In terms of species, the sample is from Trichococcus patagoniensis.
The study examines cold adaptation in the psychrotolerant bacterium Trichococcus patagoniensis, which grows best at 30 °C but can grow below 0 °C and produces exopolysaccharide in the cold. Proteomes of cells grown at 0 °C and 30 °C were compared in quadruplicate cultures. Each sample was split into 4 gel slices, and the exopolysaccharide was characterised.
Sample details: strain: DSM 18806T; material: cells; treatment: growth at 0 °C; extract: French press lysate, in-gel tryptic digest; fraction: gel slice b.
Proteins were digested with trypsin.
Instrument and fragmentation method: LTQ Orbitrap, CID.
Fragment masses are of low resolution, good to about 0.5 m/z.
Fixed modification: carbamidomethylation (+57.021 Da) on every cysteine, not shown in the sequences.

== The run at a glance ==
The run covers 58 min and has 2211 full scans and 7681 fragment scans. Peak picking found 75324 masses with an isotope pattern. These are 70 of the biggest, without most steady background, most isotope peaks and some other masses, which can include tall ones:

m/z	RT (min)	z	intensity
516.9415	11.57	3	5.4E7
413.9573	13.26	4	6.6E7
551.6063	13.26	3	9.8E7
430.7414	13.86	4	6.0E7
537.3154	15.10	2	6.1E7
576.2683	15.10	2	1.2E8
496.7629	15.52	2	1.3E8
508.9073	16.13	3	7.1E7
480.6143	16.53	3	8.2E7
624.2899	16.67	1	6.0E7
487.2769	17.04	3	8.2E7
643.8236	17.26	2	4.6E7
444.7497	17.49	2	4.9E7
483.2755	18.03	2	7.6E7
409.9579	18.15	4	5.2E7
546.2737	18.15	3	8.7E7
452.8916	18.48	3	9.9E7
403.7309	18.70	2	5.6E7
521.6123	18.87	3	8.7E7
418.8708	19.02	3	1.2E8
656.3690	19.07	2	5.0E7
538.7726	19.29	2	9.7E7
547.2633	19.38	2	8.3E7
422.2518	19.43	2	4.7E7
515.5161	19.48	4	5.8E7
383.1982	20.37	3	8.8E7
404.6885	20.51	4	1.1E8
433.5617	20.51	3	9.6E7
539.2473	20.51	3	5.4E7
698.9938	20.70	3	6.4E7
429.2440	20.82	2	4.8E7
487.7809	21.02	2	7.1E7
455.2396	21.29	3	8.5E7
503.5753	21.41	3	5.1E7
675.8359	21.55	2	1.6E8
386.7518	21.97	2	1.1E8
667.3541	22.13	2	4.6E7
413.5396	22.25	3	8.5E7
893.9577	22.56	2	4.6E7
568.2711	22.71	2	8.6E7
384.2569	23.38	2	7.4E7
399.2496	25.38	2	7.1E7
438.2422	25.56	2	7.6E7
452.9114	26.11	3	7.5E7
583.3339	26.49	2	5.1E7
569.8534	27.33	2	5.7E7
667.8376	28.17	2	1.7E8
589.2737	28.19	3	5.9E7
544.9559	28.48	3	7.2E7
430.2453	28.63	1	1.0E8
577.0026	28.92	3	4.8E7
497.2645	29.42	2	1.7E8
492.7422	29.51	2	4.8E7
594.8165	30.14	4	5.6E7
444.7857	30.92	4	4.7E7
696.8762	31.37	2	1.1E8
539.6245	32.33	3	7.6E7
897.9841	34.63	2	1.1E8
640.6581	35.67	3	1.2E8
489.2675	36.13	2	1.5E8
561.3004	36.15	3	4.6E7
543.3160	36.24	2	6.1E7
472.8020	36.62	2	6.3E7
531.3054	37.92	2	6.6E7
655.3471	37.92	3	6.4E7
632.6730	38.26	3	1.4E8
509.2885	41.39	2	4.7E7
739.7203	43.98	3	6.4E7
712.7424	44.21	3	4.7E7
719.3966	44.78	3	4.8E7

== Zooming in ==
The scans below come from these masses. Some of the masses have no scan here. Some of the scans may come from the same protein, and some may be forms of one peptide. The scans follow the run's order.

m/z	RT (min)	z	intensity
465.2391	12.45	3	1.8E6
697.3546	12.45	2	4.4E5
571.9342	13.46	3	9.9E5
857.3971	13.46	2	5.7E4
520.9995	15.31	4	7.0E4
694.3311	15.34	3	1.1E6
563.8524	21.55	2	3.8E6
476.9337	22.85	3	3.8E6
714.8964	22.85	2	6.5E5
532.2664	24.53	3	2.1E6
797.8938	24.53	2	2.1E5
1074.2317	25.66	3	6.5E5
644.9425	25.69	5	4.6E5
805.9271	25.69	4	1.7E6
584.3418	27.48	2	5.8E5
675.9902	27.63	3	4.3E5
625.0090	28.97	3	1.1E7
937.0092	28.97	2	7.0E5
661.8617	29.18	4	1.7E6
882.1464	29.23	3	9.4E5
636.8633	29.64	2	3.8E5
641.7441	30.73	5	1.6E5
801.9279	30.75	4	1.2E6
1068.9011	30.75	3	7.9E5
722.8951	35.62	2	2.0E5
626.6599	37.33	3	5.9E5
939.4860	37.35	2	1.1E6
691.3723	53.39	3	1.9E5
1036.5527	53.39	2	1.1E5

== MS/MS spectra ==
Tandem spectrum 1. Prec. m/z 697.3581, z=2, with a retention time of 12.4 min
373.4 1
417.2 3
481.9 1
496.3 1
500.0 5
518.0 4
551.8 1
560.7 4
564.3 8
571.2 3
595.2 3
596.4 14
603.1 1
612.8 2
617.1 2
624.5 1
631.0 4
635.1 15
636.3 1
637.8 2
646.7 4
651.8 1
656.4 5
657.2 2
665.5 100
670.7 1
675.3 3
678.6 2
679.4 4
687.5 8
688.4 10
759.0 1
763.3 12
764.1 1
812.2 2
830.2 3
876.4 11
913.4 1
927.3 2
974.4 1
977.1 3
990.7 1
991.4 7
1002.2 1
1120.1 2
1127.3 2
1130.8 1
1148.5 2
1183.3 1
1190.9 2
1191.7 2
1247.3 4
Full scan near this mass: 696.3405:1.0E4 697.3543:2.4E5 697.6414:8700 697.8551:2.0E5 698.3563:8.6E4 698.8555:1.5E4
Peptide call: TTAEDIKAM(ox)GNVK [0.99]
Protein: GMP synthase [glutamine-hydrolyzing] (guaA, A0A2T5IMV0)
Annotated peaks:
| m/z | ion |
|---|---|
| 417.2 | y4 |
| 500.0 | b5-H2O |
| 518.0 | b5 |
| 560.7 | y10(2+) |
| 564.3 | y5 |
| 596.4 | y11(2+) |
| 631.0 | b6 |
| 635.1 | y6 |
| 636.3 | y6 M+1 |
| 646.7 | y12(2+) |
| 688.4 | prec-H2O(2+) |
| 763.3 | y7 |
| 812.2 | b8-H2O |
| 830.2 | b8 |
| 876.4 | y8 |
| 977.1 | b9 |
| 991.4 | y9 |
| 1247.3 | b12 |

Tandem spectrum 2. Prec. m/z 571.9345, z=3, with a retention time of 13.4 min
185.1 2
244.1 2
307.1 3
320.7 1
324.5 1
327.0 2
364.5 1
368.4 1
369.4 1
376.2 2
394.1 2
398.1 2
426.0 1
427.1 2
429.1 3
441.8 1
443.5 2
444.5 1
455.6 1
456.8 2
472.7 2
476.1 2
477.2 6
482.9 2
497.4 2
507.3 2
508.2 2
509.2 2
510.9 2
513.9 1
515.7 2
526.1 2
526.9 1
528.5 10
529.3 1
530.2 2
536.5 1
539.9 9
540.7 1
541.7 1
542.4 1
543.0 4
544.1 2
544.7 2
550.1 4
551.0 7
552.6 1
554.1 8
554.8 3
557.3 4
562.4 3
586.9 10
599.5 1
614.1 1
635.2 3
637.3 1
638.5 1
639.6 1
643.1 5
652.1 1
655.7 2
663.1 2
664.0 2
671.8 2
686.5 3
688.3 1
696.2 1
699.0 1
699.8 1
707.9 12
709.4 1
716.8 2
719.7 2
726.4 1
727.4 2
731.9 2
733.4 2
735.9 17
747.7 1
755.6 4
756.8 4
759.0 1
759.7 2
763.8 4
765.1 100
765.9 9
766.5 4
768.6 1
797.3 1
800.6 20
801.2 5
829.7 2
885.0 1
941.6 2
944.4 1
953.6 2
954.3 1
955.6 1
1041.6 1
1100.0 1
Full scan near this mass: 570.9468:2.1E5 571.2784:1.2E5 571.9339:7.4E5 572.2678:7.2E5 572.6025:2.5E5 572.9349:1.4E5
Peptide call: IADEINNM(ox)AAQAHDGK [0.99]
Protein: Dihydrolipoamide acetyltransferase component of pyruvate dehydrogenase complex (C8U37_101219, A0A2T5IRD0)
Annotated peaks:
| m/z | ion |
|---|---|
| 429.1 | b4 |
| 472.7 | y9(2+) |
| 528.5 | y15-H2O(3+) |
| 586.9 | y11(2+) |
| 707.9 | y13(2+) |
| 765.1 | y14(2+) |
| 800.6 | y15(2+) |

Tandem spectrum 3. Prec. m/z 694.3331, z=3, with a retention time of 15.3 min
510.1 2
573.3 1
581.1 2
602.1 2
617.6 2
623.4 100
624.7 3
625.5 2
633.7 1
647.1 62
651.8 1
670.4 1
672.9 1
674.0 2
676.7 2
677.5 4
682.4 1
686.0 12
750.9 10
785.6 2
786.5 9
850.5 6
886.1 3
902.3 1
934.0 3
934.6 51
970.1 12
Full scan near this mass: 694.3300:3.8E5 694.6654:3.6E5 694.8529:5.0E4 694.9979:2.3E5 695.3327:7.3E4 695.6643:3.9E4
Peptide call: AAAPAQAFSSNM(ox)GEAETRQK [0.90]
Protein: Dihydrolipoamide acetyltransferase component of pyruvate dehydrogenase complex (C8U37_101219, A0A2T5IRD0)
Annotated peaks:
| m/z | ion |
|---|---|
| 623.4 | y17(3+) |
| 624.7 | y11-H2O(2+) |
| 647.1 | y18(3+) |
| 677.5 | y12(2+) |
| 750.9 | y13(2+) |
| 786.5 | y14(2+) |
| 850.5 | y15(2+) |
| 886.1 | y16(2+) |
| 934.6 | y17(2+) |
| 970.1 | y18(2+) |

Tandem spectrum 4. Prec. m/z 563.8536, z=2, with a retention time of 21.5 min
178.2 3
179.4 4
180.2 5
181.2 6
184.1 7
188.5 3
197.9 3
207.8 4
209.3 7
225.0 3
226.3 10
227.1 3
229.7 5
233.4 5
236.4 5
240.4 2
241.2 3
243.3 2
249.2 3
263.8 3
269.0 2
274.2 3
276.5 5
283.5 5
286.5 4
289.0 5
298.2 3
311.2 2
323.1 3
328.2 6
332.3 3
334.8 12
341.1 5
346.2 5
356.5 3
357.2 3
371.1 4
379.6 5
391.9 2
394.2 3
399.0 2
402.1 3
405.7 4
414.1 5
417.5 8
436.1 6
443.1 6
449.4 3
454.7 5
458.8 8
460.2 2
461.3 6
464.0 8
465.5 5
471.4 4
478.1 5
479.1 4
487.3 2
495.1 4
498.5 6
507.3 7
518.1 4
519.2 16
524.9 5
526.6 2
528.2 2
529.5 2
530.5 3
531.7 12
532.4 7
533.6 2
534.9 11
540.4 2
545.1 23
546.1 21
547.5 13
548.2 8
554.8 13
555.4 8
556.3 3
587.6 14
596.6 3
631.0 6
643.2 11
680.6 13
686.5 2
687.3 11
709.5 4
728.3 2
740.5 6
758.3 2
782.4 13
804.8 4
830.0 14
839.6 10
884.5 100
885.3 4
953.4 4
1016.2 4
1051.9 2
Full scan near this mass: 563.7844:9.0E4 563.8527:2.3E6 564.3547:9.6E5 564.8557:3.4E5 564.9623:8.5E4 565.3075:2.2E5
Peptide call: no reliable match

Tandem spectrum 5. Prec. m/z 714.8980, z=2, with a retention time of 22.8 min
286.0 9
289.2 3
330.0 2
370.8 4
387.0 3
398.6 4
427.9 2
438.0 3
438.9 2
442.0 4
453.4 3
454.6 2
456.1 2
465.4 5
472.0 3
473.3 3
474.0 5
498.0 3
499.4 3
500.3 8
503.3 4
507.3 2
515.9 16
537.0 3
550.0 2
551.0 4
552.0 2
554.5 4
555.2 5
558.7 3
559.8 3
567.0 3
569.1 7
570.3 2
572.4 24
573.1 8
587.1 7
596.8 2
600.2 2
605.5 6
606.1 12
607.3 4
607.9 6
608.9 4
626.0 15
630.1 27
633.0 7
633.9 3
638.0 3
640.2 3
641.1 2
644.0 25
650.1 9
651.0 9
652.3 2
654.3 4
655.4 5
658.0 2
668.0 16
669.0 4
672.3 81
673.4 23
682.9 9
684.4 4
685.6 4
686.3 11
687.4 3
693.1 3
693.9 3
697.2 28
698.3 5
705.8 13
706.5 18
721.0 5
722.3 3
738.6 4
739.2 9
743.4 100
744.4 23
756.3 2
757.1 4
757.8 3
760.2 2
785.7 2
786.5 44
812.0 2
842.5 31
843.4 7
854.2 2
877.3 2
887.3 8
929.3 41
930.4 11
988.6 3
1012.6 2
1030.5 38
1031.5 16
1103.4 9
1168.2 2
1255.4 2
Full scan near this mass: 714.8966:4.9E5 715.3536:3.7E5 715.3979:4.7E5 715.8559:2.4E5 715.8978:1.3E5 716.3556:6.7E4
Peptide call: GIDITSVAPTGKGGR [0.99]
Protein: Dihydrolipoamide acetyltransferase component of pyruvate dehydrogenase complex (C8U37_101219, A0A2T5IRD0)
Annotated peaks:
| m/z | ion |
|---|---|
| 286.0 | b3 |
| 289.2 | y3 |
| 500.3 | b5 |
| 515.9 | y11(2+) |
| 569.1 | b6-H2O |
| 570.3 | b6-H2O M+1 |
| 572.4 | y12(2+) |
| 630.1 | y13(2+) |
| 654.3 | y7-H2O |
| 672.3 | y7 |
| 673.4 | y7 M+1 |
| 686.3 | b7 |
| 687.4 | b7 M+1 |
| 705.8 | prec-H2O(2+) |
| 739.2 | b8-H2O |
| 743.4 | y8 |
| 744.4 | y8 M+1 |
| 842.5 | y9 |
| 843.4 | y9 M+1 |
| 929.3 | y10 |
| 930.4 | y10 M+1 |
| 1030.5 | y11 |
| 1031.5 | y11 M+1 |

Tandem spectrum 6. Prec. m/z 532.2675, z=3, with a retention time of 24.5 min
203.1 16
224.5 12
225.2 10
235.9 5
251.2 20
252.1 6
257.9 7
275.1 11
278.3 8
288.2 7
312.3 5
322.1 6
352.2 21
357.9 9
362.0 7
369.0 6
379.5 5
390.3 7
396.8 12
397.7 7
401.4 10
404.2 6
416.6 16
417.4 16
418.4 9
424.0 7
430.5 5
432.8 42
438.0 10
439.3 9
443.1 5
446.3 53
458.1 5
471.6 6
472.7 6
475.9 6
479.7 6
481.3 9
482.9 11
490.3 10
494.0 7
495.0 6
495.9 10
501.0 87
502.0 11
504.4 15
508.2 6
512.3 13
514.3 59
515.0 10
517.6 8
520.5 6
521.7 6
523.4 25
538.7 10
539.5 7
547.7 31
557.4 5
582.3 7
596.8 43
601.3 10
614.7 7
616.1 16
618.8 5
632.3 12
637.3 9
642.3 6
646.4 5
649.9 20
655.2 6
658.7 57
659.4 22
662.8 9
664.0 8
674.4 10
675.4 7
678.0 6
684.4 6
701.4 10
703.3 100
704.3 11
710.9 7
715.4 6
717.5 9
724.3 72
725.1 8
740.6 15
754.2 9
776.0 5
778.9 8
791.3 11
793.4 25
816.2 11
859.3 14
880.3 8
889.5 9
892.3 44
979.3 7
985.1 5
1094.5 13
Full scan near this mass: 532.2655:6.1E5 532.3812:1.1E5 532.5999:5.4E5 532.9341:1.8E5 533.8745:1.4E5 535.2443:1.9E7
Peptide call: FMDKLTGVSDPEQK [0.99]
Protein: GMP synthase [glutamine-hydrolyzing] (guaA, A0A2T5IMV0)
Annotated peaks:
| m/z | ion |
|---|---|
| 275.1 | y2 |
| 352.2 | y6(2+) |
| 401.4 | y11(3+) or y7(2+) |
| 404.2 | y3 |
| 446.3 | b8(2+) |
| 490.3 | b9(2+) |
| 501.0 | y4 |
| 502.0 | y4 M+1 |
| 538.7 | b10-H2O(2+) |
| 547.7 | b10(2+) |
| 601.3 | y11(2+) |
| 616.1 | y5 |
| 658.7 | y12(2+) |
| 703.3 | y6 |
| 704.3 | y6 M+1 |
| 724.3 | y13(2+) |
| 793.4 | b7 |
| 859.3 | y8 |
| 892.3 | b8 |
| 979.3 | b9 |
| 1094.5 | b10 |

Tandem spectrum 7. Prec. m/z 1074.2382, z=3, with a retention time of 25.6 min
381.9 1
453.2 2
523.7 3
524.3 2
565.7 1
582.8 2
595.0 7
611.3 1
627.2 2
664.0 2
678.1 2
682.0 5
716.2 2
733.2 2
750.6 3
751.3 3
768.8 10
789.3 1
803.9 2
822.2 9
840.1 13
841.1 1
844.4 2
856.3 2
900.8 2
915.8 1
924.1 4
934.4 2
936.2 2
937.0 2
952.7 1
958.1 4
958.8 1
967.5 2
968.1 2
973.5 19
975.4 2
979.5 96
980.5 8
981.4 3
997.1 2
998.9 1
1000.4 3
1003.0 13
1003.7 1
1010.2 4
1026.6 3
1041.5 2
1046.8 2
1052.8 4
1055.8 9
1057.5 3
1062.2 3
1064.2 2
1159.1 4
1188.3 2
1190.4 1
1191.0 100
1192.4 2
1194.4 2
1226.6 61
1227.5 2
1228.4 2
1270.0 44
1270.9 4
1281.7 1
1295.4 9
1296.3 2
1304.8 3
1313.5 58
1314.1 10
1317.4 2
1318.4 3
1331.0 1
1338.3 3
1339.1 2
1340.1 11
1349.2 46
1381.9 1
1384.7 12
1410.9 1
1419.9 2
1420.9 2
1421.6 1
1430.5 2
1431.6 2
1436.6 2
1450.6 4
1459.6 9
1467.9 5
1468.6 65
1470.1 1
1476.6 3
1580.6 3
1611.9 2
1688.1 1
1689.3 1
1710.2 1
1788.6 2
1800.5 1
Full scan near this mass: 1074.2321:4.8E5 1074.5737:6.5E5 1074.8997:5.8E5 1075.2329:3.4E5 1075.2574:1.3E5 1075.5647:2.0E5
Peptide call: AAAAPAAASSAPTSSGVVAAAANPNKQVLAM(ox)PSVR [0.99]
Protein: Dihydrolipoamide acetyltransferase component of pyruvate dehydrogenase complex (C8U37_101219, A0A2T5IRD0)
Annotated peaks:
| m/z | ion |
|---|---|
| 595.0 | b8 |
| 664.0 | b9-H2O |
| 678.1 | y12(2+) |
| 682.0 | b9 |
| 751.3 | b10-H2O |
| 822.2 | b11-H2O |
| 840.1 | b11 |
| 841.1 | b11 M+1 |
| 937.0 | b12 |
| 979.5 | y31(3+) |
| 1003.0 | y32(3+) |
| 1191.0 | y24(2+) |
| 1226.6 | y25(2+) |
| 1270.0 | y26(2+) |
| 1313.5 | y27(2+) |
| 1340.1 | y28-H2O(2+) |
| 1349.2 | y28(2+) |
| 1384.7 | y29(2+) |
| 1419.9 | y30(2+) |
| 1459.6 | y31-H2O(2+) |
| 1468.6 | y31(2+) |

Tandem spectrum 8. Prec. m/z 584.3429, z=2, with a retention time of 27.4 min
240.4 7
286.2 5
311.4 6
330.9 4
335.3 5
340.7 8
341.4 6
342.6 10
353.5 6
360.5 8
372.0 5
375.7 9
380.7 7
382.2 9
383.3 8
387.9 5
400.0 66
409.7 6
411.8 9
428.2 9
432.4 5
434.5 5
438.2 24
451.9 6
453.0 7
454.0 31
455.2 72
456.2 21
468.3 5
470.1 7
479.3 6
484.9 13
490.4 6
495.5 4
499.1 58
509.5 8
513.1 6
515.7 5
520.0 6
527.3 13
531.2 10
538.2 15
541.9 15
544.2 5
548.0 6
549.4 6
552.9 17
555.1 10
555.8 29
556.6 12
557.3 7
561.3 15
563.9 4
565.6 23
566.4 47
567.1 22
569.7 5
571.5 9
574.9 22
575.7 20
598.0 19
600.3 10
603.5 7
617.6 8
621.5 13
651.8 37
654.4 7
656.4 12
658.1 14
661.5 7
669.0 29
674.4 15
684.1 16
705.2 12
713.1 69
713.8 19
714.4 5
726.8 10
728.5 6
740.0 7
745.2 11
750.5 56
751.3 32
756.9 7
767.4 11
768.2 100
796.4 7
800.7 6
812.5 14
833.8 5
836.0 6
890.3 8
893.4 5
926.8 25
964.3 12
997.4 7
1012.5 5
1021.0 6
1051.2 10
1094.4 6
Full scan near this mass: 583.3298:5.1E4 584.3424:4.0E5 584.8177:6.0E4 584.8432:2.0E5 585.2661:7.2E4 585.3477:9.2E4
Peptide call: GLANVDVVPVGK [0.99]
Protein: 6-phospho-beta-glucosidase (C8U37_104112, A0A2T5INR2)
Annotated peaks:
| m/z | ion |
|---|---|
| 400.0 | y4 |
| 438.2 | b5-NH3 |
| 455.2 | b5 |
| 456.2 | b5 M+1 |
| 499.1 | y5 |
| 555.8 | y11(2+) |
| 598.0 | y6 |
| 669.0 | b7 |
| 713.1 | y7 |
| 751.3 | b8-NH3 |
| 768.2 | b8 |
| 812.5 | y8 |
| 964.3 | b10 |
| 997.4 | y10 |

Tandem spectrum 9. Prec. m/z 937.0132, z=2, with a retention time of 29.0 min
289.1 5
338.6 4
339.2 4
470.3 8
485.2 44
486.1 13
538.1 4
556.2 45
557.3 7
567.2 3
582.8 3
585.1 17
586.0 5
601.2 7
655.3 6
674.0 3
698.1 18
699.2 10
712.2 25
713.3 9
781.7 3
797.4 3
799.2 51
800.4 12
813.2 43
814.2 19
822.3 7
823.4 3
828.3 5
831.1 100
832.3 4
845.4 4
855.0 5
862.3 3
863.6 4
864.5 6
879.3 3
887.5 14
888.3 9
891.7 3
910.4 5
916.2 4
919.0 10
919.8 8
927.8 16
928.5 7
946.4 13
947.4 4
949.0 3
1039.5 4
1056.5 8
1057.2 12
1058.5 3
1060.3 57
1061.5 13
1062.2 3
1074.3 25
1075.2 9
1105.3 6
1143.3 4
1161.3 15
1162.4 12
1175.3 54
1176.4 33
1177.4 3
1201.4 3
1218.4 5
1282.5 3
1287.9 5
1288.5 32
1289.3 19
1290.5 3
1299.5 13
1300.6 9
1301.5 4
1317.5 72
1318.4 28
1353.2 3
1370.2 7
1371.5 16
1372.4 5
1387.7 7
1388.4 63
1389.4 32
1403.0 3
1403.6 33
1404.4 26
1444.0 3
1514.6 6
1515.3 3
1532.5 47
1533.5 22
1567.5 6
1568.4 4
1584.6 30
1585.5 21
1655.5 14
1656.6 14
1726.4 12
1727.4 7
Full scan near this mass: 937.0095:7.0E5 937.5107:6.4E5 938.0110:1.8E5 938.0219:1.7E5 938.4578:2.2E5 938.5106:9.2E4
Peptide call: VLKEDIDNFSGVAPVAAK [0.99]
Protein: Dihydrolipoamide acetyltransferase component of pyruvate dehydrogenase complex (C8U37_101219, A0A2T5IRD0)
Annotated peaks:
| m/z | ion |
|---|---|
| 485.2 | y5 |
| 486.1 | y5 M+1 |
| 538.1 | y6-H2O |
| 556.2 | y6 |
| 557.3 | y6 M+1 |
| 567.2 | b5-H2O |
| 585.1 | b5 |
| 586.0 | b5 M+1 |
| 655.3 | y7 |
| 698.1 | b6 |
| 699.2 | b6 M+1 |
| 712.2 | y8 |
| 713.3 | y8 M+1 |
| 799.2 | y9 |
| 813.2 | b7 |
| 814.2 | b7 M+1 |
| 831.1 | y16(2+) |
| 887.5 | y17(2+) |
| 927.8 | prec-H2O(2+) |
| 946.4 | y10 |
| 947.4 | y10 M+1 |
| 1060.3 | y11 |
| 1061.5 | y11 M+1 |
| 1074.3 | b9 |
| 1075.2 | b9 M+1 |
| 1143.3 | b10-H2O |
| 1161.3 | b10 |
| 1162.4 | b10 M+1 |
| 1175.3 | y12 |
| 1176.4 | y12 M+1 |
| 1201.4 | b11-NH3 |
| 1218.4 | b11 |
| 1288.5 | y13 |
| 1289.3 | y13 M+1 |
| 1299.5 | b12-H2O |
| 1300.6 | b12-H2O M+1 |
| 1317.5 | b12 |
| 1318.4 | b12 M+1 |
| 1371.5 | b13-NH3 |
| 1372.4 | b13-NH3 M+1 |
| 1388.4 | b13 |
| 1389.4 | b13 M+1 |
| 1403.6 | y14 |
| 1404.4 | y14 M+1 |
| 1514.6 | y15-H2O |
| 1532.5 | y15 |
| 1533.5 | y15 M+1 |
| 1567.5 | b15-NH3 |
| 1568.4 | b15-NH3 M+1 |
| 1584.6 | b15 |
| 1585.5 | b15 M+1 |
| 1655.5 | b16 |
| 1656.6 | b16 M+1 |

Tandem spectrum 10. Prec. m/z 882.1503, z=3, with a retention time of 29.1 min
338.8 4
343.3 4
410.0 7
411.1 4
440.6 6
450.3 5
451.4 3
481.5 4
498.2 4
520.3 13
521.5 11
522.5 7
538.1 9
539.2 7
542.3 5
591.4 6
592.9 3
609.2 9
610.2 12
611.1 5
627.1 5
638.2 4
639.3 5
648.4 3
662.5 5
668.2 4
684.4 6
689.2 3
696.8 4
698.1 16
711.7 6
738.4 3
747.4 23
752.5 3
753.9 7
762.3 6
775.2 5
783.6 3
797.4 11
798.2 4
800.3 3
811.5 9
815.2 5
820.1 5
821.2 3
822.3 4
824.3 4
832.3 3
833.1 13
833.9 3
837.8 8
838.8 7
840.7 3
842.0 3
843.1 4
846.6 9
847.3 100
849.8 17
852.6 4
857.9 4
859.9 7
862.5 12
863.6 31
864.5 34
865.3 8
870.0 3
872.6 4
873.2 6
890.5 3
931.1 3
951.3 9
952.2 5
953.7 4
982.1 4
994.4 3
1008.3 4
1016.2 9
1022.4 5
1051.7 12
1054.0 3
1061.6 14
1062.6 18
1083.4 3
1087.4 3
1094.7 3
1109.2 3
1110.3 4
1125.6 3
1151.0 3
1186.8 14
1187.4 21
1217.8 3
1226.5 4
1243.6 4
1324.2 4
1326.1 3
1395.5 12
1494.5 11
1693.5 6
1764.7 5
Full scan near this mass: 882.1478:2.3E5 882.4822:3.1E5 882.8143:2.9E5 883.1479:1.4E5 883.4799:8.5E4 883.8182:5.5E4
Peptide call: AVTPAVQAQTSAQAAVQAAPVAAAQAPR [0.98]
Protein: Dihydrolipoamide acetyltransferase component of pyruvate dehydrogenase complex (C8U37_101219, A0A2T5IRD0)
Annotated peaks:
| m/z | ion |
|---|---|
| 542.3 | y5 |
| 698.1 | b15(2+) |
| 811.5 | b17(2+) |
| 847.3 | b18(2+) |
| 951.3 | y10 |
| 952.2 | y10 M+1 |
| 1016.2 | b22(2+) |
| 1022.4 | y11 |
| 1051.7 | b23(2+) |
| 1087.4 | b24(2+) |
| 1125.6 | b12 |
| 1186.8 | b26(2+) or y25(2+) |
| 1395.5 | b15 |
| 1494.5 | b16 |
| 1764.7 | b19 |

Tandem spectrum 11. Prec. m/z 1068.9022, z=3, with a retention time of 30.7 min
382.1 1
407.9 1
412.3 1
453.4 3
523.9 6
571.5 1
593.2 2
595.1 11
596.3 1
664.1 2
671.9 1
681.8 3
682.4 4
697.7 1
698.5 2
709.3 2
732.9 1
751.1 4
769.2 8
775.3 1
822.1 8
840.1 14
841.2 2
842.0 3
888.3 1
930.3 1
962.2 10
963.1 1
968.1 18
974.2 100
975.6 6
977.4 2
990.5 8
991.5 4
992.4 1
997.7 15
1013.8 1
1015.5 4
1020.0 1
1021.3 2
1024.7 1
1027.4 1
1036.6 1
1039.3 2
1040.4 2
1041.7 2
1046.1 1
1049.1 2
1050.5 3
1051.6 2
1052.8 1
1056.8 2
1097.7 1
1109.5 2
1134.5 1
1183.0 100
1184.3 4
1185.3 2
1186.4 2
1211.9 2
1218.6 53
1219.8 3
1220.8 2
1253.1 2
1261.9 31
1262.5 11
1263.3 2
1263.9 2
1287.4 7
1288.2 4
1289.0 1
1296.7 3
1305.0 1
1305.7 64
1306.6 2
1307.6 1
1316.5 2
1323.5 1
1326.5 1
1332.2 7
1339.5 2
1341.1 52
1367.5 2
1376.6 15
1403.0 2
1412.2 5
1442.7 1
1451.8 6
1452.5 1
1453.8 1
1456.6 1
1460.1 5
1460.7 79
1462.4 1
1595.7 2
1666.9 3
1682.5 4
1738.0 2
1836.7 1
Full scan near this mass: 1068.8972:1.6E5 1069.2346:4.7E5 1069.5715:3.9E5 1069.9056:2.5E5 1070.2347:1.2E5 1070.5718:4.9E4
Compared with scan 7, the neutral mass is about 16.01 Da lighter. Recurring here: that scan's b8 and b11. Moved by the same mass, divided by the ion's charge: that scan's y24(2+) to 1183.0, y25(2+) to 1218.6, y26(2+) to 1261.9, y27(2+) to 1305.7, y28(2+) to 1341.1.
Peptide call: AAAAPAAASSAPTSSGVVAAAANPNKQVLAMPSVR [0.99]
Protein: Dihydrolipoamide acetyltransferase component of pyruvate dehydrogenase complex (C8U37_101219, A0A2T5IRD0)
Annotated peaks:
| m/z | ion |
|---|---|
| 523.9 | b7 |
| 595.1 | b8 |
| 751.1 | b10-H2O |
| 769.2 | b10 |
| 822.1 | b11-H2O |
| 840.1 | b11 |
| 841.2 | b11 M+1 |
| 968.1 | y19(2+) or y31-H2O(3+) |
| 974.2 | y31(3+) |
| 997.7 | y32(3+) |
| 1183.0 | y24(2+) |
| 1184.3 | a15 |
| 1218.6 | y25(2+) |
| 1261.9 | y26(2+) |
| 1263.9 | b29-H2O(2+) |
| 1296.7 | y27-H2O(2+) |
| 1305.7 | y27(2+) |
| 1332.2 | y28-H2O(2+) |
| 1339.5 | y12 |
| 1341.1 | y28(2+) |
| 1376.6 | y29(2+) |
| 1412.2 | y30(2+) |
| 1451.8 | y31-H2O(2+) |
| 1460.7 | y31(2+) |
| 1738.0 | y17 |

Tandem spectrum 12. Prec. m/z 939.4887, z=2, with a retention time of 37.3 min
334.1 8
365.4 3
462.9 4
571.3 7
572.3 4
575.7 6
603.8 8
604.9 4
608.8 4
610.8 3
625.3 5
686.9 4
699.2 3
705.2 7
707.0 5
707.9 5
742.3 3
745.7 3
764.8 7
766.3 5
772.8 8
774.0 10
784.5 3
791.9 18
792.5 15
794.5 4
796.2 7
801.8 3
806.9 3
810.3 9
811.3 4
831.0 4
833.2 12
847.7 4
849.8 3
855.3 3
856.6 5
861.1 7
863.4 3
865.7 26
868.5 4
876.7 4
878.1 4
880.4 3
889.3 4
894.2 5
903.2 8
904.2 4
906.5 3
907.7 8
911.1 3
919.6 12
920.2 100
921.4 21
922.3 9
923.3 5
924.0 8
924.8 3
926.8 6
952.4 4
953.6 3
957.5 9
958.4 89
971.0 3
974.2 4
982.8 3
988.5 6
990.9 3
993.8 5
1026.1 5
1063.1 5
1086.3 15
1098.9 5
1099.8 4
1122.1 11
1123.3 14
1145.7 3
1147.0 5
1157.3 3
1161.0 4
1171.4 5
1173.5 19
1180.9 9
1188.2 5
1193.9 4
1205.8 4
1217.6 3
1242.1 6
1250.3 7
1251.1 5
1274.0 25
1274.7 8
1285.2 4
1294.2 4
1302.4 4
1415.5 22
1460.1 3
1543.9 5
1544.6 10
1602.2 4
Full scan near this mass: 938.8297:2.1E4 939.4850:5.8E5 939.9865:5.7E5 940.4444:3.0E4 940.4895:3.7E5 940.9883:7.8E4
Peptide call: IVYDITSKPPSTIEWE [0.99]
Protein: GMP synthase [glutamine-hydrolyzing] (guaA, A0A2T5IMV0)
Annotated peaks:
| m/z | ion |
|---|---|
| 334.1 | y2 |
| 462.9 | y3 |
| 705.2 | b6 |
| 772.8 | b14(2+) |
| 792.5 | b7 |
| 833.2 | y14(2+) |
| 861.1 | y7 |
| 903.2 | b8-NH3 |
| 904.2 | b8-NH3 M+1 |
| 920.2 | b8 |
| 921.4 | b8 M+1 |
| 958.4 | y8 |
| 1086.3 | y9 |
| 1173.5 | y10 |
| 1302.4 | b12 |
| 1415.5 | b13 |
| 1544.6 | b14 |

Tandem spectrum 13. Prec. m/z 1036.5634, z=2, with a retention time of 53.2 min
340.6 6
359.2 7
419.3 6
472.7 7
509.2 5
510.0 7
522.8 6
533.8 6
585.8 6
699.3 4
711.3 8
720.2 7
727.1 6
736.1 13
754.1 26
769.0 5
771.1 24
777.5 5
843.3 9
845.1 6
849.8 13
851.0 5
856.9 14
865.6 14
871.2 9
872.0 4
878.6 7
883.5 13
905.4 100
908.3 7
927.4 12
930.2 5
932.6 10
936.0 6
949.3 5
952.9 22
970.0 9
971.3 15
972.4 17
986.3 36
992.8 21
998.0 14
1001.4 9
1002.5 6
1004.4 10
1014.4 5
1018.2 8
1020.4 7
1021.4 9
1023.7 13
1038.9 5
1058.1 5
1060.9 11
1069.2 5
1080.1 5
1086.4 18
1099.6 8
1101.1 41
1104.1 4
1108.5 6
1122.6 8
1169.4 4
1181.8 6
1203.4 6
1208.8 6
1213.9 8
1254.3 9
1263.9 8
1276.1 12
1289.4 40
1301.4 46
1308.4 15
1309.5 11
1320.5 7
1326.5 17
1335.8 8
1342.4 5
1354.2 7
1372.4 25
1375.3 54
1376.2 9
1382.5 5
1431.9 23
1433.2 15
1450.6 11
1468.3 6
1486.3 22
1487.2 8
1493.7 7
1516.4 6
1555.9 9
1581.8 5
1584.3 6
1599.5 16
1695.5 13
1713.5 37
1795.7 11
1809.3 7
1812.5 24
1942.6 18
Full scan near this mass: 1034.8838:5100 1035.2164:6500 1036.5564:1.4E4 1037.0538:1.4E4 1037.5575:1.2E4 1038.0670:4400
Peptide call: DFPILNASIDDAAQEIVLK [0.99]
Protein: Dihydrolipoamide acetyltransferase component of pyruvate dehydrogenase complex (C8U37_101219, A0A2T5IRD0)
Annotated peaks:
| m/z | ion |
|---|---|
| 585.8 | b5 |
| 754.1 | b7-NH3 |
| 771.1 | b7 |
| 856.9 | y16(2+) |
| 871.2 | y8 |
| 905.4 | y17(2+) |
| 971.3 | b9 |
| 986.3 | y9 |
| 1069.2 | b10-NH3 |
| 1086.4 | b10 |
| 1101.1 | y10 |
| 1254.3 | b12-H2O |
| 1301.4 | y12 |
| 1372.4 | y13 |
| 1468.3 | y14-H2O |
| 1486.3 | y14 |
| 1487.2 | y14 M+1 |
| 1599.5 | y15 |
| 1695.5 | b16-H2O |
| 1713.5 | b16 |
| 1812.5 | b17 |

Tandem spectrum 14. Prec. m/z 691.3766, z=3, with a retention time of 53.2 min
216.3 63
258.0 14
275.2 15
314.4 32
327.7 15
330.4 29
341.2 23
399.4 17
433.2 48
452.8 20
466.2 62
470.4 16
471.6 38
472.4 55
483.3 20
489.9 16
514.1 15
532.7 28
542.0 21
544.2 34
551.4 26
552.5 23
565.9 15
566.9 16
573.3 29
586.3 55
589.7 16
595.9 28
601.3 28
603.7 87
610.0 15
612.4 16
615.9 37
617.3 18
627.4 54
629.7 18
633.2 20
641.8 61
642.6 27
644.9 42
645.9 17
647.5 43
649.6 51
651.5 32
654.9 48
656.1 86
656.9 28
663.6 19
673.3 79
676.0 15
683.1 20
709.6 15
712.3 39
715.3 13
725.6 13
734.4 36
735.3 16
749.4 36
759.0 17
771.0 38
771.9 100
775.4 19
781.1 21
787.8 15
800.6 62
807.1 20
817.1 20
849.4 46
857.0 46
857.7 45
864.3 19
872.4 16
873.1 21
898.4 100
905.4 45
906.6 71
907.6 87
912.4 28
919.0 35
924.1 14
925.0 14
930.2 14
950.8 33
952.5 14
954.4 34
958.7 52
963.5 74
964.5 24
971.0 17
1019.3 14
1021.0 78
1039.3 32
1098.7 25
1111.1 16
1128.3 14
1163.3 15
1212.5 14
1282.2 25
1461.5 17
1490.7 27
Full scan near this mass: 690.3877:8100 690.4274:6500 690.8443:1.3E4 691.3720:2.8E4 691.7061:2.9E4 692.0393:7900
Same neutral mass as scan 13, in a different charge state and at about the same time. Recurring here: scan 13's b5, y16(2+) and y17(2+).
Peptide call: DFPILNASIDDAAQEIVLK [0.90]
Protein: Dihydrolipoamide acetyltransferase component of pyruvate dehydrogenase complex (C8U37_101219, A0A2T5IRD0)
Annotated peaks:
| m/z | ion |
|---|---|
| 341.2 | y3-H2O |
| 472.4 | y4 |
| 544.2 | b10(2+) |
| 551.4 | y10(2+) |
| 586.3 | b5 |
| 601.3 | y5 or b11(2+) |
| 651.5 | y12(2+) |
| 800.6 | y7 |
| 857.0 | y16(2+) |
| 857.7 | b16(2+) |
| 905.4 | y17(2+) |
| 963.5 | b18(2+) |

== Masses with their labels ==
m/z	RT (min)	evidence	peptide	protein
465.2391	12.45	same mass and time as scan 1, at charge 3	TTAEDIKAM(ox)GNVK	guaA
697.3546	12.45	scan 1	TTAEDIKAM(ox)GNVK	guaA
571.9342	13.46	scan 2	IADEINNM(ox)AAQAHDGK	Dihydrolipoamide acetyltransferase component of pyruvate dehydrogenase complex (A0A2T5IRD0)
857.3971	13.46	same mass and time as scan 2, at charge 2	IADEINNM(ox)AAQAHDGK	Dihydrolipoamide acetyltransferase component of pyruvate dehydrogenase complex (A0A2T5IRD0)
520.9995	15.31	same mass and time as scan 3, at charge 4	AAAPAQAFSSNM(ox)GEAETRQK	Dihydrolipoamide acetyltransferase component of pyruvate dehydrogenase complex (A0A2T5IRD0)
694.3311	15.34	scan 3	AAAPAQAFSSNM(ox)GEAETRQK	Dihydrolipoamide acetyltransferase component of pyruvate dehydrogenase complex (A0A2T5IRD0)
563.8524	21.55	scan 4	unlabelled	-
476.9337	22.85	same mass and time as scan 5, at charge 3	GIDITSVAPTGKGGR	Dihydrolipoamide acetyltransferase component of pyruvate dehydrogenase complex (A0A2T5IRD0)
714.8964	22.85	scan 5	GIDITSVAPTGKGGR	Dihydrolipoamide acetyltransferase component of pyruvate dehydrogenase complex (A0A2T5IRD0)
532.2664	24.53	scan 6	FMDKLTGVSDPEQK	guaA
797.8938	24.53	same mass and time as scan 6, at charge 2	FMDKLTGVSDPEQK	guaA
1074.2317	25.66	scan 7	AAAAPAAASSAPTSSGVVAAAANPNKQVLAM(ox)PSVR	Dihydrolipoamide acetyltransferase component of pyruvate dehydrogenase complex (A0A2T5IRD0)
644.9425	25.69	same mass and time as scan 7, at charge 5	AAAAPAAASSAPTSSGVVAAAANPNKQVLAM(ox)PSVR	Dihydrolipoamide acetyltransferase component of pyruvate dehydrogenase complex (A0A2T5IRD0)
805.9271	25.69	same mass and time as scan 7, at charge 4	AAAAPAAASSAPTSSGVVAAAANPNKQVLAM(ox)PSVR	Dihydrolipoamide acetyltransferase component of pyruvate dehydrogenase complex (A0A2T5IRD0)
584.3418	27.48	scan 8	GLANVDVVPVGK	6-phospho-beta-glucosidase (A0A2T5INR2)
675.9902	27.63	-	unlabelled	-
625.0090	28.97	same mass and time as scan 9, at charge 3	VLKEDIDNFSGVAPVAAK	Dihydrolipoamide acetyltransferase component of pyruvate dehydrogenase complex (A0A2T5IRD0)
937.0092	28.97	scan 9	VLKEDIDNFSGVAPVAAK	Dihydrolipoamide acetyltransferase component of pyruvate dehydrogenase complex (A0A2T5IRD0)
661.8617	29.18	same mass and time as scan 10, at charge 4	AVTPAVQAQTSAQAAVQAAPVAAAQAPR	Dihydrolipoamide acetyltransferase component of pyruvate dehydrogenase complex (A0A2T5IRD0)
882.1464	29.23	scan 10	AVTPAVQAQTSAQAAVQAAPVAAAQAPR	Dihydrolipoamide acetyltransferase component of pyruvate dehydrogenase complex (A0A2T5IRD0)
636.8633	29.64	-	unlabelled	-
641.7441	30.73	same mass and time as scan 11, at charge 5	AAAAPAAASSAPTSSGVVAAAANPNKQVLAMPSVR	Dihydrolipoamide acetyltransferase component of pyruvate dehydrogenase complex (A0A2T5IRD0)
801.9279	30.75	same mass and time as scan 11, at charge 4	AAAAPAAASSAPTSSGVVAAAANPNKQVLAMPSVR	Dihydrolipoamide acetyltransferase component of pyruvate dehydrogenase complex (A0A2T5IRD0)
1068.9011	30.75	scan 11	AAAAPAAASSAPTSSGVVAAAANPNKQVLAMPSVR	Dihydrolipoamide acetyltransferase component of pyruvate dehydrogenase complex (A0A2T5IRD0)
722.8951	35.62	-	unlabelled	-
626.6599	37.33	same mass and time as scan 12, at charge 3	IVYDITSKPPSTIEWE	guaA
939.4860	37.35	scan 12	IVYDITSKPPSTIEWE	guaA
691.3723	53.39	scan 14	DFPILNASIDDAAQEIVLK	Dihydrolipoamide acetyltransferase component of pyruvate dehydrogenase complex (A0A2T5IRD0)
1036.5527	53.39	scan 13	DFPILNASIDDAAQEIVLK	Dihydrolipoamide acetyltransferase component of pyruvate dehydrogenase complex (A0A2T5IRD0)

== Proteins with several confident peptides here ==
- Scans 1, 6 and 12: 3 peptides of GMP synthase [glutamine-hydrolyzing] (guaA, A0A2T5IMV0). These scans cover residues 42-54, 289-302 and 502-517 of its 517 residues.
- Scans 2, 3, 5, 7, 9, 10, 11, 13 and 14: 7 peptides of Dihydrolipoamide acetyltransferase component of pyruvate dehydrogenase complex (C8U37_101219, A0A2T5IRD0). These scans cover residues 199-233, 240-320, 387-405 and 436-451 of its 547 residues.